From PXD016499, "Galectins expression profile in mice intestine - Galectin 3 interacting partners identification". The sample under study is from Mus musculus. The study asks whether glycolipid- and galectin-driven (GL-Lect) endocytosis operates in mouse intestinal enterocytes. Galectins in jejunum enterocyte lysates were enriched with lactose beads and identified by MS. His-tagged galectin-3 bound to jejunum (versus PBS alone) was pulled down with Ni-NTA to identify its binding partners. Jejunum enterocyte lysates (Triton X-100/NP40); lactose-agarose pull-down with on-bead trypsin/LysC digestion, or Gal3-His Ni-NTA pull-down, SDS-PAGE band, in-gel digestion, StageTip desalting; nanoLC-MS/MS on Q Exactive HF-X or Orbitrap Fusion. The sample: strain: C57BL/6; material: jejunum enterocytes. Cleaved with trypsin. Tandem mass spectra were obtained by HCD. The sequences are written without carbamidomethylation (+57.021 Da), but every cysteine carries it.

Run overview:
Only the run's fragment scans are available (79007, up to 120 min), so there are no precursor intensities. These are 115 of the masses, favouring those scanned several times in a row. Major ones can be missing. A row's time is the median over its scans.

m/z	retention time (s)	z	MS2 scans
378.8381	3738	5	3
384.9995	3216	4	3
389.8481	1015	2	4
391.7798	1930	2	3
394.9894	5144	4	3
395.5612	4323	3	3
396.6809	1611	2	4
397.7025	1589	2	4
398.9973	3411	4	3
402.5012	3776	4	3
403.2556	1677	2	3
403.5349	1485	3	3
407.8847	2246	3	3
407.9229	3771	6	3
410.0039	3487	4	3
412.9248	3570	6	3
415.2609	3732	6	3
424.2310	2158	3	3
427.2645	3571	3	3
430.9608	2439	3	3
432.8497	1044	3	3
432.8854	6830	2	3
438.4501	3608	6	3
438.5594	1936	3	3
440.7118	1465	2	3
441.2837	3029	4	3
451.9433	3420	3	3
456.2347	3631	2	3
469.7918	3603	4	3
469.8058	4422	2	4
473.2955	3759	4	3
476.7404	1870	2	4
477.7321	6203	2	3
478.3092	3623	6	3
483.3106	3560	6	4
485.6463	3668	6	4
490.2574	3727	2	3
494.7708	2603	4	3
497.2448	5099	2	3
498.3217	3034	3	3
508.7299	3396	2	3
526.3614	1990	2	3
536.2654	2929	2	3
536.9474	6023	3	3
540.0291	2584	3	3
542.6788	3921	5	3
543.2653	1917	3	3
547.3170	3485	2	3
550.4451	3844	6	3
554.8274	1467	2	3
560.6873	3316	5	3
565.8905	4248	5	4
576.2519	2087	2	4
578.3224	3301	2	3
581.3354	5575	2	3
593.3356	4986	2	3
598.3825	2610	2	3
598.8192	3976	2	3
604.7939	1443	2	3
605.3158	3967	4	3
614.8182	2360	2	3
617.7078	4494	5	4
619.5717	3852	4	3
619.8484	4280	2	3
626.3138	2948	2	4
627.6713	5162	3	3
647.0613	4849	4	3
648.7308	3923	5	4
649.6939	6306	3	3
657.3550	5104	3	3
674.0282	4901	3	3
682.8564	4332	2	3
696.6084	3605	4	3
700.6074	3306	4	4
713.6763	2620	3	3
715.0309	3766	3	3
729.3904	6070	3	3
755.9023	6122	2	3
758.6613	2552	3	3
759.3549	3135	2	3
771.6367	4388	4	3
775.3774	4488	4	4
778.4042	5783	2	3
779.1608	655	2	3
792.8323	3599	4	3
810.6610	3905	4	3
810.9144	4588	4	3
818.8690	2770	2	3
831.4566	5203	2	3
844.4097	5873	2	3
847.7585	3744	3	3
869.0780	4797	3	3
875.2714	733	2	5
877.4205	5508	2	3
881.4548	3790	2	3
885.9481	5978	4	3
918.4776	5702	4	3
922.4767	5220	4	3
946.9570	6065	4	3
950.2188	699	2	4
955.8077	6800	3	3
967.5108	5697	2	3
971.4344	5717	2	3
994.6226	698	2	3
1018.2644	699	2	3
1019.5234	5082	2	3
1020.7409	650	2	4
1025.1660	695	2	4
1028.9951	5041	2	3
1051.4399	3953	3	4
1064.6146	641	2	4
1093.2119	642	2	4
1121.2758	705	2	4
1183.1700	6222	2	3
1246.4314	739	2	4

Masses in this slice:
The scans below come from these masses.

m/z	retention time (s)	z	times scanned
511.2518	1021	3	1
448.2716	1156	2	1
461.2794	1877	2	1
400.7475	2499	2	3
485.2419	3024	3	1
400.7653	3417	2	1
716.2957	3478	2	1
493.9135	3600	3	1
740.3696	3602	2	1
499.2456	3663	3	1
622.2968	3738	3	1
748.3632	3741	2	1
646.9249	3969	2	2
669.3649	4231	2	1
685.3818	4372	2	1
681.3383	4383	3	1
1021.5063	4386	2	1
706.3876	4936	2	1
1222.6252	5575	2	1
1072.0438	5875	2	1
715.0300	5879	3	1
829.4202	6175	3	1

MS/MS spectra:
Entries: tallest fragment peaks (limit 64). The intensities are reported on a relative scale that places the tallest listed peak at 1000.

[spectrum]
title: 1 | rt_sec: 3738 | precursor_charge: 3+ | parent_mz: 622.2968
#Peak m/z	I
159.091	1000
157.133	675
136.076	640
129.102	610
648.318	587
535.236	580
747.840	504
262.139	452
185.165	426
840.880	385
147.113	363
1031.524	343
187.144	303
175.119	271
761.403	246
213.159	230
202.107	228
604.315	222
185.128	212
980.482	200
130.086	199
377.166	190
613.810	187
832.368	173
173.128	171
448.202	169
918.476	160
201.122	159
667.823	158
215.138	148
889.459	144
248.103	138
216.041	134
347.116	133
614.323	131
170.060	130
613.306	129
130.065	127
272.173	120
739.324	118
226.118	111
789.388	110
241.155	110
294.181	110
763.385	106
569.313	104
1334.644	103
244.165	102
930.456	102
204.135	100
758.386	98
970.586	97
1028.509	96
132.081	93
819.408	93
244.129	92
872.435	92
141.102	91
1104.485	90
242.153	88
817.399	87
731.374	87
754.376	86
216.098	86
Ranked matches:
  ALWCSDDKQILSADDK | 99%
Ion assignments:
y1 +K	147.113
y2 +D	262.139
y3 +D	377.166
y4 +A	448.202
y5 +S	535.236
y6 +L	648.318
y7 +I	761.403
y8 +Q	889.459
y12	1334.644
y12²⁺	667.823
y13²⁺ +C	747.840
y14²⁺ +W	840.880
b2 +AL	185.128
b9	1104.485
y1-H2O	129.102
y1-NH3	130.086
y2-H2O	244.129
y8-NH3	872.435
y13-NH3²⁺	739.324
y14-NH3²⁺	832.368
a2	157.133
int LS-CO	173.128
int LS	201.122
int WC	347.116
imm. W	159.091

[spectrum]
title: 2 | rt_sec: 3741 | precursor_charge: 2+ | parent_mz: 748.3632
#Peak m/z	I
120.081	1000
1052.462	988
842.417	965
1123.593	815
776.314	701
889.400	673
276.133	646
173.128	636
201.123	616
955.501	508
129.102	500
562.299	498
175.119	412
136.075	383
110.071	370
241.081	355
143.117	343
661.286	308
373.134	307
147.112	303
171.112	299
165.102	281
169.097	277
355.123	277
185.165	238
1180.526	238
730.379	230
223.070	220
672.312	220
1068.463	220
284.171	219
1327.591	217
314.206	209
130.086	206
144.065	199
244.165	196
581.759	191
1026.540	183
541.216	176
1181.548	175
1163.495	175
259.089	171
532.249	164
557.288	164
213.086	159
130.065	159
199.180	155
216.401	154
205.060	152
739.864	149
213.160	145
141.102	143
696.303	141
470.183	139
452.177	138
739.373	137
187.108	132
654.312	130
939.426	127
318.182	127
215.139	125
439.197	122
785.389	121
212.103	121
Ranked matches:
  (+42.01)-ESNPALGIDCLHK | 80%
Ion assignments:
y1 +K	147.112
y2 +H	284.171
y4 +CL	557.288
y5 +D	672.312
y6 +I	785.389
y7 +G	842.417
y8 +L	955.501
y9 +A	1026.540
y10 +P	1123.593
y10²⁺	562.299
b2 +(+42.01)-ES	259.089
b3 +N	373.134
b4 +P	470.183
b5 +A	541.216
b6 +L	654.312
b9 +GID	939.426
y1-H2O	129.102
y1-NH3	130.086
b2-H2O	241.081
b3-H2O	355.123
b4-H2O	452.177
a1	144.065
imm. H	110.071

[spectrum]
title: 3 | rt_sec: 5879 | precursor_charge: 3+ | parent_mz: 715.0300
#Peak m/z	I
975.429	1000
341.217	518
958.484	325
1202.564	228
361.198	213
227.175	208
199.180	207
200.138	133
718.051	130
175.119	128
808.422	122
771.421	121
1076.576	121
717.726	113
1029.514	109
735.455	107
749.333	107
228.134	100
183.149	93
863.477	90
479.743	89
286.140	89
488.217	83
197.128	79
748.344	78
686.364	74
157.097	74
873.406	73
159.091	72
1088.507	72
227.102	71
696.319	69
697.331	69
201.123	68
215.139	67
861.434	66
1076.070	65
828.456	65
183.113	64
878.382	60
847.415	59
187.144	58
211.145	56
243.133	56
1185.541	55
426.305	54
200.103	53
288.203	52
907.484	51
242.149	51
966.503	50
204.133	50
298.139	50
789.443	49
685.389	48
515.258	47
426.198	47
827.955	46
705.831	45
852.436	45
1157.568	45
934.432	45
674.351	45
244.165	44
Ranked matches:
  LDSDISLEIQAPLEDEVTR | 90%
Ion assignments:
y1 +R	175.119
y6	748.344
y7 +L	861.434
y8 +P	958.484
y8²⁺	479.743
y9 +A	1029.514
y9²⁺	515.258
y10 +Q	1157.568
b8	873.406
b3-H2O	298.139
a2	201.123

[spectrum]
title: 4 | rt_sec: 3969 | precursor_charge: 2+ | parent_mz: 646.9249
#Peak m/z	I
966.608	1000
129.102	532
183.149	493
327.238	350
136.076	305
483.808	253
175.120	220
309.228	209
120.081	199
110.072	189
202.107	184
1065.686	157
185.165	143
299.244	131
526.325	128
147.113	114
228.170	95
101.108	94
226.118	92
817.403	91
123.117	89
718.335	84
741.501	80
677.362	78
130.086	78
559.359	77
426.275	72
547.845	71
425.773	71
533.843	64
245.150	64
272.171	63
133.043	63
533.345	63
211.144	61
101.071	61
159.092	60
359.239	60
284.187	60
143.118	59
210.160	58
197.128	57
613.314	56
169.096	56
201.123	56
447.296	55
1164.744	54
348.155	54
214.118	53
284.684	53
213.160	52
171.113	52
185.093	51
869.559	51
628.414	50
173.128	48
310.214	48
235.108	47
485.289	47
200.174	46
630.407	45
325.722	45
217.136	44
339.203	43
Ranked matches:
  KVVPQLVQILR | 99%
Ion assignments:
y1 +R	175.120
y5	628.414
y6 +L	741.501
y7 +Q	869.559
y8 +P	966.608
y8²⁺	483.808
y9 +V	1065.686
y9²⁺	533.345
y10 +V	1164.744
b2 +KV	228.170
b3 +V	327.238
b2-H2O	210.160
b2-NH3	211.144
b3-H2O	309.228
b3-NH3	310.214
a1	101.108
a2	200.174
a3	299.244
int PQL	339.203
imm. Q	101.071
y9²⁺ iso1	533.843

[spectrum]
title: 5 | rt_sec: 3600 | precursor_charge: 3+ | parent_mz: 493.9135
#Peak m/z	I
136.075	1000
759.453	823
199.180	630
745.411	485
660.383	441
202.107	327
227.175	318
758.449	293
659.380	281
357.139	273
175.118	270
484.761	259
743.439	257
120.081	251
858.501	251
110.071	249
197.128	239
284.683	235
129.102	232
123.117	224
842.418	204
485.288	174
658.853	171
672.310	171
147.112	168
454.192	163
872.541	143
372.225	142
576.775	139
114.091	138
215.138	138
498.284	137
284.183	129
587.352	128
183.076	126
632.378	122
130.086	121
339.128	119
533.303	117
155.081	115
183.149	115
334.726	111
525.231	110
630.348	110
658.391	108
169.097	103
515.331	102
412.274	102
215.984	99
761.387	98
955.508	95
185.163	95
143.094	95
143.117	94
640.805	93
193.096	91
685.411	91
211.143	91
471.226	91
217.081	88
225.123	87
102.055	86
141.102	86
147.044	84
Ranked matches:
  (+26.02)-ESNPALGIDCLHK | 30%
Ion assignments:
y1 +K	147.112
y5	672.310
y7 +GI	842.418
y8 +L	955.508
b3 +(+26.02)-ESN	357.139
b4 +P	454.192
b5 +A	525.231
y1-H2O	129.102
y1-NH3	130.086
b3-H2O	339.128
imm. E	102.055
imm. H	110.071

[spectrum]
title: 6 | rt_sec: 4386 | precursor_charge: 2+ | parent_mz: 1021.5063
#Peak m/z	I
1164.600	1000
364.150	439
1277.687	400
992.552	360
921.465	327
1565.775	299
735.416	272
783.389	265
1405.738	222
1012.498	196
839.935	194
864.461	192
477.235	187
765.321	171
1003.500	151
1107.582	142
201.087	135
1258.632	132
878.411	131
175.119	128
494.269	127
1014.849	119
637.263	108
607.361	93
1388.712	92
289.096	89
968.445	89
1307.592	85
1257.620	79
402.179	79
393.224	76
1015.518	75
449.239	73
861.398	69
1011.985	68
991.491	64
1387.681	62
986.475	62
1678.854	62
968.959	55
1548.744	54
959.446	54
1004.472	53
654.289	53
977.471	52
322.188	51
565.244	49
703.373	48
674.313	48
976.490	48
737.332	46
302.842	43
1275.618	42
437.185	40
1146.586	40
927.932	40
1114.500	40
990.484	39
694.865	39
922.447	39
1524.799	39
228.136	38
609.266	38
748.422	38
Ranked matches:
  AEYLCQIGDKEGALTAFR | 99%
Ion assignments:
y1 +R	175.119
y2 +F	322.188
y3 +A	393.224
y4 +T	494.269
y5 +L	607.361
y7 +GA	735.416
y8 +E	864.461
y9 +K	992.552
y10 +D	1107.582
y11 +G	1164.600
y12 +I	1277.687
y13 +Q	1405.738
y13²⁺	703.373
y14 +C	1565.775
y14²⁺	783.389
y15 +L	1678.854
y15²⁺	839.935
y16²⁺ +Y	921.465
b2 +AE	201.087
b3 +Y	364.150
b4 +L	477.235
b5 +C	637.263
b6 +Q	765.321
b7 +I	878.411
b11	1307.592
b14 +GAL	1548.744
y11-H2O	1146.586
y13-NH3	1388.712
y13-NH3²⁺	694.865
y17-NH3²⁺	977.471
a4	449.239
a5	609.266
a6	737.332
p-H2O²⁺	1012.498
int CQ	289.096
int LCQ	402.179
int YLC	437.185
int YLCQ	565.244

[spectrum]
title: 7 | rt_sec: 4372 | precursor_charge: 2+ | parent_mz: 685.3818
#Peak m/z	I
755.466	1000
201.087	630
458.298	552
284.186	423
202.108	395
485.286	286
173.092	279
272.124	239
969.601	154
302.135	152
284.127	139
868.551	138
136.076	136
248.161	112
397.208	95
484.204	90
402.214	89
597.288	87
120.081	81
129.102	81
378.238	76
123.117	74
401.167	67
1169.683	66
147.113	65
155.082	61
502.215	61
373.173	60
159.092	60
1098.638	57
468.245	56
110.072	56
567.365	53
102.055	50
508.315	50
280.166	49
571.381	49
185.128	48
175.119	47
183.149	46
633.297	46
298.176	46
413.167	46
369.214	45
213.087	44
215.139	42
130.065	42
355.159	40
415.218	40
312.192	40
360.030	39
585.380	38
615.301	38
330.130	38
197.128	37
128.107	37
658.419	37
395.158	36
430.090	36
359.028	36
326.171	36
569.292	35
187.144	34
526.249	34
Ranked matches:
  AEAETLPSLPITK | 99%
Ion assignments:
y1 +K	147.113
y2 +T	248.161
y4 +PI	458.298
y5 +L	571.381
y6 +S	658.419
y7 +P	755.466
y7²⁺	378.238
y8 +L	868.551
y9 +T	969.601
y10 +E	1098.638
y11 +A	1169.683
b2 +AE	201.087
b3 +A	272.124
b4 +E	401.167
b5 +T	502.215
b6 +L	615.301
y1-H2O	129.102
b5-H2O	484.204
b6-H2O	597.288
a2	173.092
a4	373.173
int TL-CO	187.144
int TL-H2O	197.128
int TL	215.139
int LPS-H2O	280.166
int AET-H2O	284.127
int LPS	298.176
int AET	302.135
int TLP	312.192
int EAE	330.130
int AETL	415.218
int PSLPI	508.315
imm. E	102.055

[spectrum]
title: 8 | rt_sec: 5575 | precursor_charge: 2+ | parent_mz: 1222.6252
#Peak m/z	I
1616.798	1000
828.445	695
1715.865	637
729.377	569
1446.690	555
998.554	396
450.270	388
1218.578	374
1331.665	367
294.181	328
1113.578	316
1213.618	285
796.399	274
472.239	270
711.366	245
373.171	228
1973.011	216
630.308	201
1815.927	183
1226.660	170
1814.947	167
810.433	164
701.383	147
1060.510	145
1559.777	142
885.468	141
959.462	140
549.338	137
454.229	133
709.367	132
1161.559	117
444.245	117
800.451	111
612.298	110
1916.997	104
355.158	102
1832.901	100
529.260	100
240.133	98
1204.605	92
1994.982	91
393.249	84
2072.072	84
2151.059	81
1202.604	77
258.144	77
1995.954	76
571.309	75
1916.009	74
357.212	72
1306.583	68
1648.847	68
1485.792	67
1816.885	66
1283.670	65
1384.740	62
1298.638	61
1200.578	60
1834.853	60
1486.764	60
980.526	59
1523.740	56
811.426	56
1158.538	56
Ranked matches:
  KEDVGTVVGIDLGTTYSCVGVFK | 99%
Ion assignments:
y2 +FK	294.181
y3 +V	393.249
y4 +G	450.270
y5 +V	549.338
y6 +C	709.367
y7 +S	796.399
y8 +Y	959.462
y9 +T	1060.510
y10 +T	1161.559
y11 +G	1218.578
y12 +L	1331.665
y13 +D	1446.690
y14 +I	1559.777
y15 +G	1616.798
y16 +V	1715.865
y17 +V	1814.947
y19 +GT	1973.011
y20 +V	2072.072
b2 +KE	258.144
b3 +D	373.171
b4 +V	472.239
b5 +G	529.260
b6 +T	630.308
b7 +V	729.377
b8 +V	828.445
b9 +G	885.468
b10 +I	998.554
b11 +D	1113.578
b12 +L	1226.660
b14 +GT	1384.740
b16 +TY	1648.847
b19 +SCV	1994.982
b21 +GV	2151.059
y11-H2O	1200.578
b2-H2O	240.133
b3-H2O	355.158
b4-H2O	454.229
b6-H2O	612.298
b7-H2O	711.366
b8-H2O	810.433
b8-NH3	811.426
a4	444.245
a7	701.383
a8	800.451
p-H2O²⁺	1213.618
int VGTV	357.212

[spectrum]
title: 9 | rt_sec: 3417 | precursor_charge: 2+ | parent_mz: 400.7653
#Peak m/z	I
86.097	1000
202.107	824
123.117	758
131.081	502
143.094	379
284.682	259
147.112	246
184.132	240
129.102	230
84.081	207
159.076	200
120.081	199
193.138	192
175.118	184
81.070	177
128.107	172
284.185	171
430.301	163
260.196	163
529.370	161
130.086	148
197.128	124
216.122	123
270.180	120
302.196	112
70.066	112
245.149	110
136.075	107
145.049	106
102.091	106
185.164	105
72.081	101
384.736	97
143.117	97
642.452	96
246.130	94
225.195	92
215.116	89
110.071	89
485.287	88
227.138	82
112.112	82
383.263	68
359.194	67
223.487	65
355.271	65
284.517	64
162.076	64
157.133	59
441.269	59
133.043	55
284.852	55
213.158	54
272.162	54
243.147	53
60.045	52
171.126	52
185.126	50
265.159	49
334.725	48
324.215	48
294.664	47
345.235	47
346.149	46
Ranked matches:
  SAIVGLIK | 99%
Ion assignments:
y1 +K	147.112
y2 +I	260.196
y4 +GL	430.301
y5 +V	529.370
y6 +I	642.452
b2 +SA	159.076
b3 +I	272.162
y1-H2O	129.102
y1-NH3	130.086
y3-H2O	355.271
a1	60.045
a2	131.081
int IVG	270.180
int IVGL	383.263
imm. V	72.081
imm. K-NH3	84.081
imm. L/I	86.097

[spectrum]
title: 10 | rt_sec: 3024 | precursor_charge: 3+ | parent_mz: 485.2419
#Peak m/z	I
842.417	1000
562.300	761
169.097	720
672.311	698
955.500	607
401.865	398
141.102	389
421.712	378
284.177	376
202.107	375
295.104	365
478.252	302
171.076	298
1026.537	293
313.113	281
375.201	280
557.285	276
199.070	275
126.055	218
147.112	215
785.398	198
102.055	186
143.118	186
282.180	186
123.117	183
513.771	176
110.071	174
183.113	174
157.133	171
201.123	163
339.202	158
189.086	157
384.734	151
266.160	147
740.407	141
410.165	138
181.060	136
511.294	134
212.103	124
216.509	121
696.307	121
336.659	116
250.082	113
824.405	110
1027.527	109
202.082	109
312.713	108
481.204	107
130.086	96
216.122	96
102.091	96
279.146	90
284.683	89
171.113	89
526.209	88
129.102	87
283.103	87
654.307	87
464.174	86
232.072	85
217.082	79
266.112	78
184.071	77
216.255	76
Ranked matches:
  ESNPALGIDCLHK | 99%
Ion assignments:
y1 +K	147.112
y4 +CLH	557.285
y4²⁺	279.146
y5 +D	672.311
y5²⁺	336.659
y6 +I	785.398
y7 +G	842.417
y7²⁺	421.712
y8 +L	955.500
y8²⁺	478.252
y9 +A	1026.537
y9²⁺	513.771
y10²⁺ +P	562.300
y10³⁺	375.201
b2 +ES	217.082
b12²⁺	654.307
y1-H2O	129.102
y1-NH3	130.086
y2-H2O	266.160
y7-H2O	824.405
b2-H2O	199.070
b3-H2O	313.113
b4-H2O	410.165
b5-H2O	481.204
a1	102.055
a2	189.086
int PA-CO	141.102
int LG-CO	143.118
int PA	169.097
int LG	171.113
int SN-H2O	184.071
int SN	202.082
int NP	212.103
int PAL	282.180
int PALG	339.202
int DCLH	526.209
imm. H	110.071

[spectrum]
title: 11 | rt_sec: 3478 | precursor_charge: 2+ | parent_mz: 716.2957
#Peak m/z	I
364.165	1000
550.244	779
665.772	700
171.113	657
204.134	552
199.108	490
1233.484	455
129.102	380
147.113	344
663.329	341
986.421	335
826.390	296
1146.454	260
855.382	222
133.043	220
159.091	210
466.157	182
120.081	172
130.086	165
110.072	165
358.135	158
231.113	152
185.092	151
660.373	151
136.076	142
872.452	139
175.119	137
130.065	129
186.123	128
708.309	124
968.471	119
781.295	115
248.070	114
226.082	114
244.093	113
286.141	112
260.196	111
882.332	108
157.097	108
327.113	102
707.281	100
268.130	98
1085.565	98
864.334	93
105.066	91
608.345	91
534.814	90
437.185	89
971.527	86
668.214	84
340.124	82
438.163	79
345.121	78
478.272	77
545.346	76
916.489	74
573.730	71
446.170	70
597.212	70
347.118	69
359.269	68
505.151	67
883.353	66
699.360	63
Ranked matches:
  TPSCCYLWCGK | 99%
Ion assignments:
y1 +K	147.113
y2 +G	204.134
y3 +C	364.165
y4 +W	550.244
y5 +L	663.329
y6 +Y	826.390
y7 +C	986.421
y8 +C	1146.454
y8²⁺	573.730
y9 +S	1233.484
y10²⁺ +P	665.772
b2 +TP	199.108
b3 +S	286.141
b4 +C	446.170
y1-H2O	129.102
y1-NH3	130.086
y2-H2O	186.123
b3-H2O	268.130
b7-H2O	864.334
a2	171.113
int PS-CO	157.097
int PS	185.092
int SC	248.070
int PSC-H2O	327.113
int PSC	345.121
int WC	347.118
int CYL	437.185
int PSCC	505.151
int CCYL	597.212
int PSCCY	668.214
imm. C(cam)	133.043
imm. Y	136.076
imm. W	159.091

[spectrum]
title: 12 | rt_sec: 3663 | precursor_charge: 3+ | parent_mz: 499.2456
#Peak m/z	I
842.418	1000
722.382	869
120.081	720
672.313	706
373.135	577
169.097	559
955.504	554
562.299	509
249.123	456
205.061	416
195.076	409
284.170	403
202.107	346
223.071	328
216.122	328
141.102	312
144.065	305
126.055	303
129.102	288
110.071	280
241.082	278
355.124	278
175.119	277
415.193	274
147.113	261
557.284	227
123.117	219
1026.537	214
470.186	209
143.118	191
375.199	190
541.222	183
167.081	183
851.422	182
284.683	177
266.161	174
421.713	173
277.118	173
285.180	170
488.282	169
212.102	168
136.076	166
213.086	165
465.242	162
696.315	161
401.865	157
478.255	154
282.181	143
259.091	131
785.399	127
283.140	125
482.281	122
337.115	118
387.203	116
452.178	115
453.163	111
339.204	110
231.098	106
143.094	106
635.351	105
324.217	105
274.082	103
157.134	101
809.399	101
Against scan 10, this peptide measures about 42.01 Da heavier. Recurring here: scan 10's y6, y7, y7²⁺, y8, y8²⁺, y9, y10²⁺ and y10³⁺. Moved by the same mass: that scan's b2 to 259.091.
Ranked matches:
  (+42.01)-ESNPALGIDCLHK | 90%
Ion assignments:
y1 +K	147.113
y2 +H	284.170
y4 +CL	557.284
y5 +D	672.313
y6 +I	785.399
y7 +G	842.418
y7²⁺	421.713
y8 +L	955.504
y8²⁺	478.255
y9 +A	1026.537
y10²⁺ +P	562.299
y10³⁺	375.199
b2 +(+42.01)-ES	259.091
b3 +N	373.135
b4 +P	470.186
b5 +A	541.222
y1-H2O	129.102
y2-H2O	266.161
b2-H2O	241.082
b3-H2O	355.124
b4-H2O	452.178
b4-NH3	453.163
a1	144.065
a2	231.098
int PA-CO	141.102
int PA	169.097
int NP	212.102
int PAL	282.181
int NPA	283.140
int PALG	339.204
imm. H	110.071

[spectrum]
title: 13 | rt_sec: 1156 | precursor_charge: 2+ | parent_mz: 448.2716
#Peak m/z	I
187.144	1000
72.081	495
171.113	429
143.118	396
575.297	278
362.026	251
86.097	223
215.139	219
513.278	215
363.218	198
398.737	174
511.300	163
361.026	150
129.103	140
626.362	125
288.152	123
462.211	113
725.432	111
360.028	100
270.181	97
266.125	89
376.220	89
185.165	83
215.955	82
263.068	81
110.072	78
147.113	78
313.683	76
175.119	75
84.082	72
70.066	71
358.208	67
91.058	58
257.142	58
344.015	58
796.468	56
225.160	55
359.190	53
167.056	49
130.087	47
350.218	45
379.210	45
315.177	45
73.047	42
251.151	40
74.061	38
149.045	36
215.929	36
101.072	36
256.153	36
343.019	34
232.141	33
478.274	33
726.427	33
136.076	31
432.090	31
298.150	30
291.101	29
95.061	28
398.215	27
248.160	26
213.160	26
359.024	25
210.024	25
Ranked matches:
  VAVIHQTK | 99%
Ion assignments:
y1 +K	147.113
y2 +T	248.160
y3 +Q	376.220
y4 +H	513.278
y4²⁺	257.142
y5 +I	626.362
y5²⁺	313.683
y6 +V	725.432
y6²⁺	363.218
y7 +A	796.468
y7²⁺	398.737
b2 +VA	171.113
b3 +V	270.181
y1-H2O	129.103
y1-NH3	130.087
y3-H2O	358.208
y3-NH3	359.190
a2	143.118
int VI-CO	185.165
int VI	213.160
int IH	251.151
int HQ	266.125
int VIH	350.218
int IHQ	379.210
int VIHQ	478.274
imm. V	72.081
imm. T	74.061
imm. K-NH3	84.082
imm. L/I	86.097
imm. Q	101.072
imm. H	110.072

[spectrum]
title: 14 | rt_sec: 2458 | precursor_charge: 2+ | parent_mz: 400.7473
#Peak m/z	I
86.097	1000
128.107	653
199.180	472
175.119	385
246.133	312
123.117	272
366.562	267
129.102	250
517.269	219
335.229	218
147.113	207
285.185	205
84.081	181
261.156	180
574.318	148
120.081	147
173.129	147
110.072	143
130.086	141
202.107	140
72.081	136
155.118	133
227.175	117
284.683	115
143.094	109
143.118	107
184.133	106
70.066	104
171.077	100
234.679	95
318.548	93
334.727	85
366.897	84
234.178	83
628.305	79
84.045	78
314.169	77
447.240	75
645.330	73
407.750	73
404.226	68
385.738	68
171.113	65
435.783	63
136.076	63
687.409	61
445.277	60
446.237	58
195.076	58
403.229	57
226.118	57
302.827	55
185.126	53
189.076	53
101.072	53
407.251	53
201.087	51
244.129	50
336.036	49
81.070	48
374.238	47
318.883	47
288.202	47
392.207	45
Ranked matches:
  LLEAINK | 98%
Ion assignments:
y1 +K	147.113
y2 +N	261.156
y3 +I	374.238
y4 +A	445.277
y5 +E	574.318
y6 +L	687.409
b2 +LL	227.175
y1-H2O	129.102
y1-NH3	130.086
y2-NH3	244.129
a2	199.180
int LEA	314.169
imm. E-H2O	84.045
imm. K-NH3	84.081
imm. L/I	86.097

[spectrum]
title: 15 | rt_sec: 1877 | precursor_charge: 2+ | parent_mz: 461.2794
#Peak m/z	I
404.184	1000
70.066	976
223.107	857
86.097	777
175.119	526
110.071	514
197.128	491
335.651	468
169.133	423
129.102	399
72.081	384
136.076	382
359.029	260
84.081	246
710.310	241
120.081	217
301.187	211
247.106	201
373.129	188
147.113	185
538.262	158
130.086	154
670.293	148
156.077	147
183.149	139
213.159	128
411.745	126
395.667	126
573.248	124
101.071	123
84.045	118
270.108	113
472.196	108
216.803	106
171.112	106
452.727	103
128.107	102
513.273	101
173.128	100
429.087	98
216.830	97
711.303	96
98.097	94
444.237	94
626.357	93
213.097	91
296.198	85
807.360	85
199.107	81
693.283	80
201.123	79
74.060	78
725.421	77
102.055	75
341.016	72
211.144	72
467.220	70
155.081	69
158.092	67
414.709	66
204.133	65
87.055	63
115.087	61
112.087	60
Ranked matches: not identified

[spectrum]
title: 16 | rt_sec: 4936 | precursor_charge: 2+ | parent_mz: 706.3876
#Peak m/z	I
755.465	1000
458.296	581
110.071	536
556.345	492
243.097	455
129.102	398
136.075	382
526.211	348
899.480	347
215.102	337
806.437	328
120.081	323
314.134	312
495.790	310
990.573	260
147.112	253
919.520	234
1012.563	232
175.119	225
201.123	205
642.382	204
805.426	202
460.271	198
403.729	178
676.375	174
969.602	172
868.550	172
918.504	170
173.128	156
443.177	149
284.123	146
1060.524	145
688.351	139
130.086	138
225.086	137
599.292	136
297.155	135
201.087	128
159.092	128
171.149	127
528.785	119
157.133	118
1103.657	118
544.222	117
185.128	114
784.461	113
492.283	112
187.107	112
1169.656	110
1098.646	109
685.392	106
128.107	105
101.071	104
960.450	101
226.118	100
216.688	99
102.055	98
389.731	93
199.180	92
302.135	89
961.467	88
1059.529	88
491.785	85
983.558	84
Relative to scan 7, this peptide measures about 42.01 Da heavier. Shared peaks include scan 7's y1, y4, y7, y8, y9 and y10. Shifted by that mass: scan 7's b2 to 243.097, b3 to 314.134, b4 to 443.177, b5 to 544.222.
Ranked matches:
  (+42.01)-AEAETLPSLPITK | 85%
Ion assignments:
y1 +K	147.112
y4 +PIT	458.296
y7 +PSL	755.465
y8 +L	868.550
y9 +T	969.602
y10 +E	1098.646
b2 +(+42.01)-AE	243.097
b3 +A	314.134
b4 +E	443.177
b5 +T	544.222
y1-H2O	129.102
y1-NH3	130.086
b2-H2O	225.086
b5-H2O	526.211
a2	215.102
int AET-H2O	284.123
int AET	302.135
imm. E	102.055

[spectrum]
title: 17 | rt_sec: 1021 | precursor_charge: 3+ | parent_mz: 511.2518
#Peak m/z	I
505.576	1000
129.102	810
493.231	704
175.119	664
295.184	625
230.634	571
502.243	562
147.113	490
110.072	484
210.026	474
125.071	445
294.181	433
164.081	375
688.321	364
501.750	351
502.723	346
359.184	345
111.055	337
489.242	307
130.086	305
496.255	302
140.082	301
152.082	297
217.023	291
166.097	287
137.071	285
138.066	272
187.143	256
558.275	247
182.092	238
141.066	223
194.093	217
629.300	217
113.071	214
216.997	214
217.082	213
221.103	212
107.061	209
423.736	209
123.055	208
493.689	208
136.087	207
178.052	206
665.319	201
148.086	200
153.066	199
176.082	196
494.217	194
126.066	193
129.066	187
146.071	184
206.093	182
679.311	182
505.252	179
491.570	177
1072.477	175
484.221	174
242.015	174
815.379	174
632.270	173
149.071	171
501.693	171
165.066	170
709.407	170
Ranked matches:
  RLCQQEAADRER | 90%
Ion assignments:
y1 +R	175.119
y3²⁺ +RE	230.634
y6²⁺ +AAD	359.184
y11²⁺	688.321
b4	558.275
b6 +QE	815.379
b9 +AAD	1072.477
b11²⁺ +RE	679.311
y5-NH3	629.300
p-H2O³⁺	505.252
p-NH3³⁺	505.576

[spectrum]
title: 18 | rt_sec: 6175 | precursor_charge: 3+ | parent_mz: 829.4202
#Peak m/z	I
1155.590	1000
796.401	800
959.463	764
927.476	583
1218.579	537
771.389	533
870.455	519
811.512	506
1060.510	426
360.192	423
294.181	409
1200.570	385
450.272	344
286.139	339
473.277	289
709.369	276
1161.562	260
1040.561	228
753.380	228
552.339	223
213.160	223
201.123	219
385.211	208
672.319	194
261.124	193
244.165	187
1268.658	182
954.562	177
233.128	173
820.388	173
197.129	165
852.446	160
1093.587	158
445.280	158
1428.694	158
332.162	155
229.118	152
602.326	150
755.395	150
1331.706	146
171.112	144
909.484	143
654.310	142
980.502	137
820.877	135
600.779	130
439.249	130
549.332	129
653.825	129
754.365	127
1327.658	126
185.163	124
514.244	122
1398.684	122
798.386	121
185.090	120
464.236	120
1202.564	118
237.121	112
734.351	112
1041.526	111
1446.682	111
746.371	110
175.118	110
Against scan 8, the neutral mass is about 42.00 Da heavier. Shared peaks include that scan's y4, y6, y7, y8, y9, y10, y11 and y13. Moved by the same mass: that scan's b6 to 672.319, b7 to 771.389, b8 to 870.455, b9 to 927.476, b10 to 1040.561.
Ranked matches:
  (+42.01)-KEDVGTVVGIDLGTTYSCVGVFK | 90%
Ion assignments:
y2 +FK	294.181
y3²⁺ +V	197.129
y4 +G	450.272
y6 +CV	709.369
y7 +S	796.401
y8 +Y	959.463
y9 +T	1060.510
y10 +T	1161.562
y11 +G	1218.579
y13 +DL	1446.682
b1 +(+42.01)-K	171.112
b5²⁺	286.139
b6 +T	672.319
b7 +V	771.389
b8 +V	870.455
b9 +G	927.476
b10 +I	1040.561
b11 +D	1155.590
y11-H2O	1200.570
b6-H2O	654.310
b7-H2O	753.380
b7-NH3	754.365
b8-H2O	852.446
b15-H2O²⁺	755.395
int TV	201.123
int ID	229.118
int VGID	385.211

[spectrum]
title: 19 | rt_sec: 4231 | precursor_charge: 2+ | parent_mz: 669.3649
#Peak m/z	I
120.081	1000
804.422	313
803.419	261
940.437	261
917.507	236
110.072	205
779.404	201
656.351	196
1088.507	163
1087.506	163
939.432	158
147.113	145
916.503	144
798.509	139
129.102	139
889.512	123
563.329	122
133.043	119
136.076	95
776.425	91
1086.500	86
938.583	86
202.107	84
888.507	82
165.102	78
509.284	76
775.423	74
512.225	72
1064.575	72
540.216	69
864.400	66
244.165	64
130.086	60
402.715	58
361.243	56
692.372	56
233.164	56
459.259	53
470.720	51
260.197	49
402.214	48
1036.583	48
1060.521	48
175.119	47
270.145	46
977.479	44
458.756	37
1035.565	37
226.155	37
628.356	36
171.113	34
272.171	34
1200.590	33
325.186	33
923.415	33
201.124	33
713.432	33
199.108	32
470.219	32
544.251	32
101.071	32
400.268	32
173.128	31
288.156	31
Ranked matches: no reliable match

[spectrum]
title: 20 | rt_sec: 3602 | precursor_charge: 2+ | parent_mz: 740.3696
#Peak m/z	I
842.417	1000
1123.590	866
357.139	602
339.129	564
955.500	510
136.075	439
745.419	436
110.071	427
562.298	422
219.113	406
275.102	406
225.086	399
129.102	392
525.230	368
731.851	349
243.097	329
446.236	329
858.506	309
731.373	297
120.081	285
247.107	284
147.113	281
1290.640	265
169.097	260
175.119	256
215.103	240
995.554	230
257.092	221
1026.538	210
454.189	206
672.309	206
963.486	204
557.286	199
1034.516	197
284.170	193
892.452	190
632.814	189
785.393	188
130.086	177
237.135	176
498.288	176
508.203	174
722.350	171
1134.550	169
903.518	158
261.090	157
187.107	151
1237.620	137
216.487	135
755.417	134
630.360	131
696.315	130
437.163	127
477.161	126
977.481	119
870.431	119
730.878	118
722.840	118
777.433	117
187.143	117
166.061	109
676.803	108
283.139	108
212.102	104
Relative to scan 10, this peptide measures about 26.02 Da heavier. The peaks in common include that scan's y1, y4, y5, y6, y7, y8, y9 and y10²⁺. Moved by the same mass: scan 10's b2 to 243.097.
Ranked matches:
  (+26.02)-ESNPALGIDCLHK | 90%
Ion assignments:
y1 +K	147.113
y2 +H	284.170
y4 +CL	557.286
y5 +D	672.309
y6 +I	785.393
y7 +G	842.417
y8 +L	955.500
y9 +A	1026.538
y10 +P	1123.590
y10²⁺	562.298
b2 +(+26.02)-ES	243.097
b3 +N	357.139
b4 +P	454.189
b5 +A	525.230
y1-H2O	129.102
y1-NH3	130.086
b2-H2O	225.086
b3-H2O	339.129
b4-NH3	437.163
b5-NH3	508.203
a2	215.103
p-NH3²⁺	731.851
int PA	169.097
int NP	212.102
int NPA	283.139
imm. H	110.071

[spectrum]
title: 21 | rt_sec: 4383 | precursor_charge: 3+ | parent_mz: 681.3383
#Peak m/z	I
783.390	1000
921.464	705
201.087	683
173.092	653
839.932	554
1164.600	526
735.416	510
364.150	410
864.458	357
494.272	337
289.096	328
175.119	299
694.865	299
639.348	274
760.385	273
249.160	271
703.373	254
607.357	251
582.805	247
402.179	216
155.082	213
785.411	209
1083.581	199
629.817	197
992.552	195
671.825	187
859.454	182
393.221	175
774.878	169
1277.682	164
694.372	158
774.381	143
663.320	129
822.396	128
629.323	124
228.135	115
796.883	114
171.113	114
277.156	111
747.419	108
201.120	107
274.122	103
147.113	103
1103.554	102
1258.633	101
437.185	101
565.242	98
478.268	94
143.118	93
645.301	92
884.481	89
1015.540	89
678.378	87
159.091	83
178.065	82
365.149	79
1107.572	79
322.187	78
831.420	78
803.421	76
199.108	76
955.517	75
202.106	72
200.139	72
Same neutral mass as scan 6, at another charge and at about the same time. The peaks in common include that scan's y9, y10, y11, y12, y13²⁺, y14²⁺, y15²⁺ and y16²⁺.
Ranked matches:
  AEYLCQIGDKEGALTAFR | 99%
Ion assignments:
y1 +R	175.119
y2 +F	322.187
y3 +A	393.221
y4 +T	494.272
y5 +L	607.357
y7 +GA	735.416
y8 +E	864.458
y9 +K	992.552
y10 +D	1107.572
y11 +G	1164.600
y11²⁺	582.805
y12 +I	1277.682
y12²⁺	639.348
y13²⁺ +Q	703.373
y14²⁺ +C	783.390
y15²⁺ +L	839.932
y16²⁺ +Y	921.464
b2 +AE	201.087
b3 +Y	364.150
b14²⁺	774.878
y13-H2O²⁺	694.372
y13-NH3²⁺	694.865
y14-H2O²⁺	774.381
y15-NH3²⁺	831.420
b11-H2O²⁺	645.301
a2	173.092
int IG-CO	143.118
int IG	171.113
int YL-CO	249.160
int LC	274.122
int YL	277.156
int CQ	289.096
int LCQ	402.179
int YLC	437.185
int YLCQ	565.242
Probably mixed in: RLSVEEAVAAGVVGGEIQEK [z=3] - y1 147.113, y7 760.385, b7 785.411, y8 859.454, b8 884.481, b9 955.517, y10 1015.540, b11 1083.581

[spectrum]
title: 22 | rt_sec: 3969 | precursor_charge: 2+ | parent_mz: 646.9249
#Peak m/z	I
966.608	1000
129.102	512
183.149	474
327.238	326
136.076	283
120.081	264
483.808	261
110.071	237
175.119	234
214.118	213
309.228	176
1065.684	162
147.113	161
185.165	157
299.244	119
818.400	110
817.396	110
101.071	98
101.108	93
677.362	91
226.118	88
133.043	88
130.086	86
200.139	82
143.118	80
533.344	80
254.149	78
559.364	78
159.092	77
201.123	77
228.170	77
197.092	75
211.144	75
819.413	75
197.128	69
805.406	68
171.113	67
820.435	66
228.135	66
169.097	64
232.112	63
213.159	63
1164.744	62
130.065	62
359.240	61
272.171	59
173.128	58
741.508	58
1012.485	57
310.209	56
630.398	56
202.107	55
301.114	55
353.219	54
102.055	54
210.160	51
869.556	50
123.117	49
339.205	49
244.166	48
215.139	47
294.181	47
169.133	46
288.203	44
The same precursor as scan 4 and at about the same time. The peaks in common include that scan's b3, y1, y7, y8, y8²⁺, y9, y9²⁺ and y10.
Ranked matches:
  KVVPQLVQILR | 99%
Ion assignments:
y1 +R	175.119
y2 +L	288.203
y7	869.556
y8 +P	966.608
y8²⁺	483.808
y9 +V	1065.684
y9²⁺	533.344
y10 +V	1164.744
b2 +KV	228.170
b3 +V	327.238
b2-H2O	210.160
b2-NH3	211.144
b3-H2O	309.228
b3-NH3	310.209
a1	101.108
a3	299.244
int PQL	339.205
imm. Q	101.071

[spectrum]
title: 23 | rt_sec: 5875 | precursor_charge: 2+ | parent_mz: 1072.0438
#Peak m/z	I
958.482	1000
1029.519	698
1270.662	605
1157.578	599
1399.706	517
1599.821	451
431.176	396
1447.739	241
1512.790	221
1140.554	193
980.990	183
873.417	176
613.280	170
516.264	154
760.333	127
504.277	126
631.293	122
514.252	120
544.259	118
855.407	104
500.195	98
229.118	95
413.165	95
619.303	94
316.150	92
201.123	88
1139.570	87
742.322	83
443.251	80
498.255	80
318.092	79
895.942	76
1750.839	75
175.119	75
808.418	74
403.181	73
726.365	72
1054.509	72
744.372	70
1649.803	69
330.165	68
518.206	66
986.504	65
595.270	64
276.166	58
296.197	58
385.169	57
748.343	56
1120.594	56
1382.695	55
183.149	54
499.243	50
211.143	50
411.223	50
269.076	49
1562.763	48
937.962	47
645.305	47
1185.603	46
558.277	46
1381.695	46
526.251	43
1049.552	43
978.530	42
The same neutral mass as scan 3, at another charge and at about the same time. The peaks in common include scan 3's b8, y1, y6, y8, y9 and y10.
Ranked matches:
  LDSDISLEIQAPLEDEVTR | 99%
Ion assignments:
y1 +R	175.119
y2 +T	276.166
y4 +EV	504.277
y5 +D	619.303
y6 +E	748.343
y8 +PL	958.482
y9 +A	1029.519
y10 +Q	1157.578
y11 +I	1270.662
y12 +E	1399.706
y13 +L	1512.790
y14 +S	1599.821
b2 +LD	229.118
b3 +S	316.150
b4 +D	431.176
b5 +I	544.259
b6 +S	631.293
b7 +L	744.372
b8 +E	873.417
b9 +I	986.504
b11 +QA	1185.603
y10-H2O	1139.570
y10-NH3	1140.554
y12-H2O	1381.695
b4-H2O	413.165
b5-H2O	526.251
b6-H2O	613.280
b7-H2O	726.365
b8-H2O	855.407
b16-H2O	1750.839
a2	201.123
a4	403.181
a5	516.264
int PL-CO	183.149
int PL	211.143
int DSD	318.092
int SLE	330.165
int APLE	411.223
int ISLE	443.251
y12-H2O iso1	1382.695

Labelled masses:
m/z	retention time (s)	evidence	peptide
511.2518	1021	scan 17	RLCQQEAADRER
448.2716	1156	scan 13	VAVIHQTK
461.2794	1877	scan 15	unassigned
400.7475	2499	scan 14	LLEAINK
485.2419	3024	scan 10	ESNPALGIDCLHK
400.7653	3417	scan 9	SAIVGLIK
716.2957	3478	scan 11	TPSCCYLWCGK
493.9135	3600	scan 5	(+26.02)-ESNPALGIDCLHK (only a guess)
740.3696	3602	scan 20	(+26.02)-ESNPALGIDCLHK
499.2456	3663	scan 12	(+42.01)-ESNPALGIDCLHK
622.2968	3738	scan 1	ALWCSDDKQILSADDK
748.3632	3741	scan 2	(+42.01)-ESNPALGIDCLHK (uncertain)
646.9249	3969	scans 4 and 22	KVVPQLVQILR
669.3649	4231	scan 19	unassigned
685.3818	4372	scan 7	AEAETLPSLPITK
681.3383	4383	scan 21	AEYLCQIGDKEGALTAFR
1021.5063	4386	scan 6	AEYLCQIGDKEGALTAFR
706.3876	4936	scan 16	(+42.01)-AEAETLPSLPITK
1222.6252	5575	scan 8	KEDVGTVVGIDLGTTYSCVGVFK
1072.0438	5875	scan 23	LDSDISLEIQAPLEDEVTR
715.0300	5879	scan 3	LDSDISLEIQAPLEDEVTR
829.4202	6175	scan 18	(+42.01)-KEDVGTVVGIDLGTTYSCVGVFK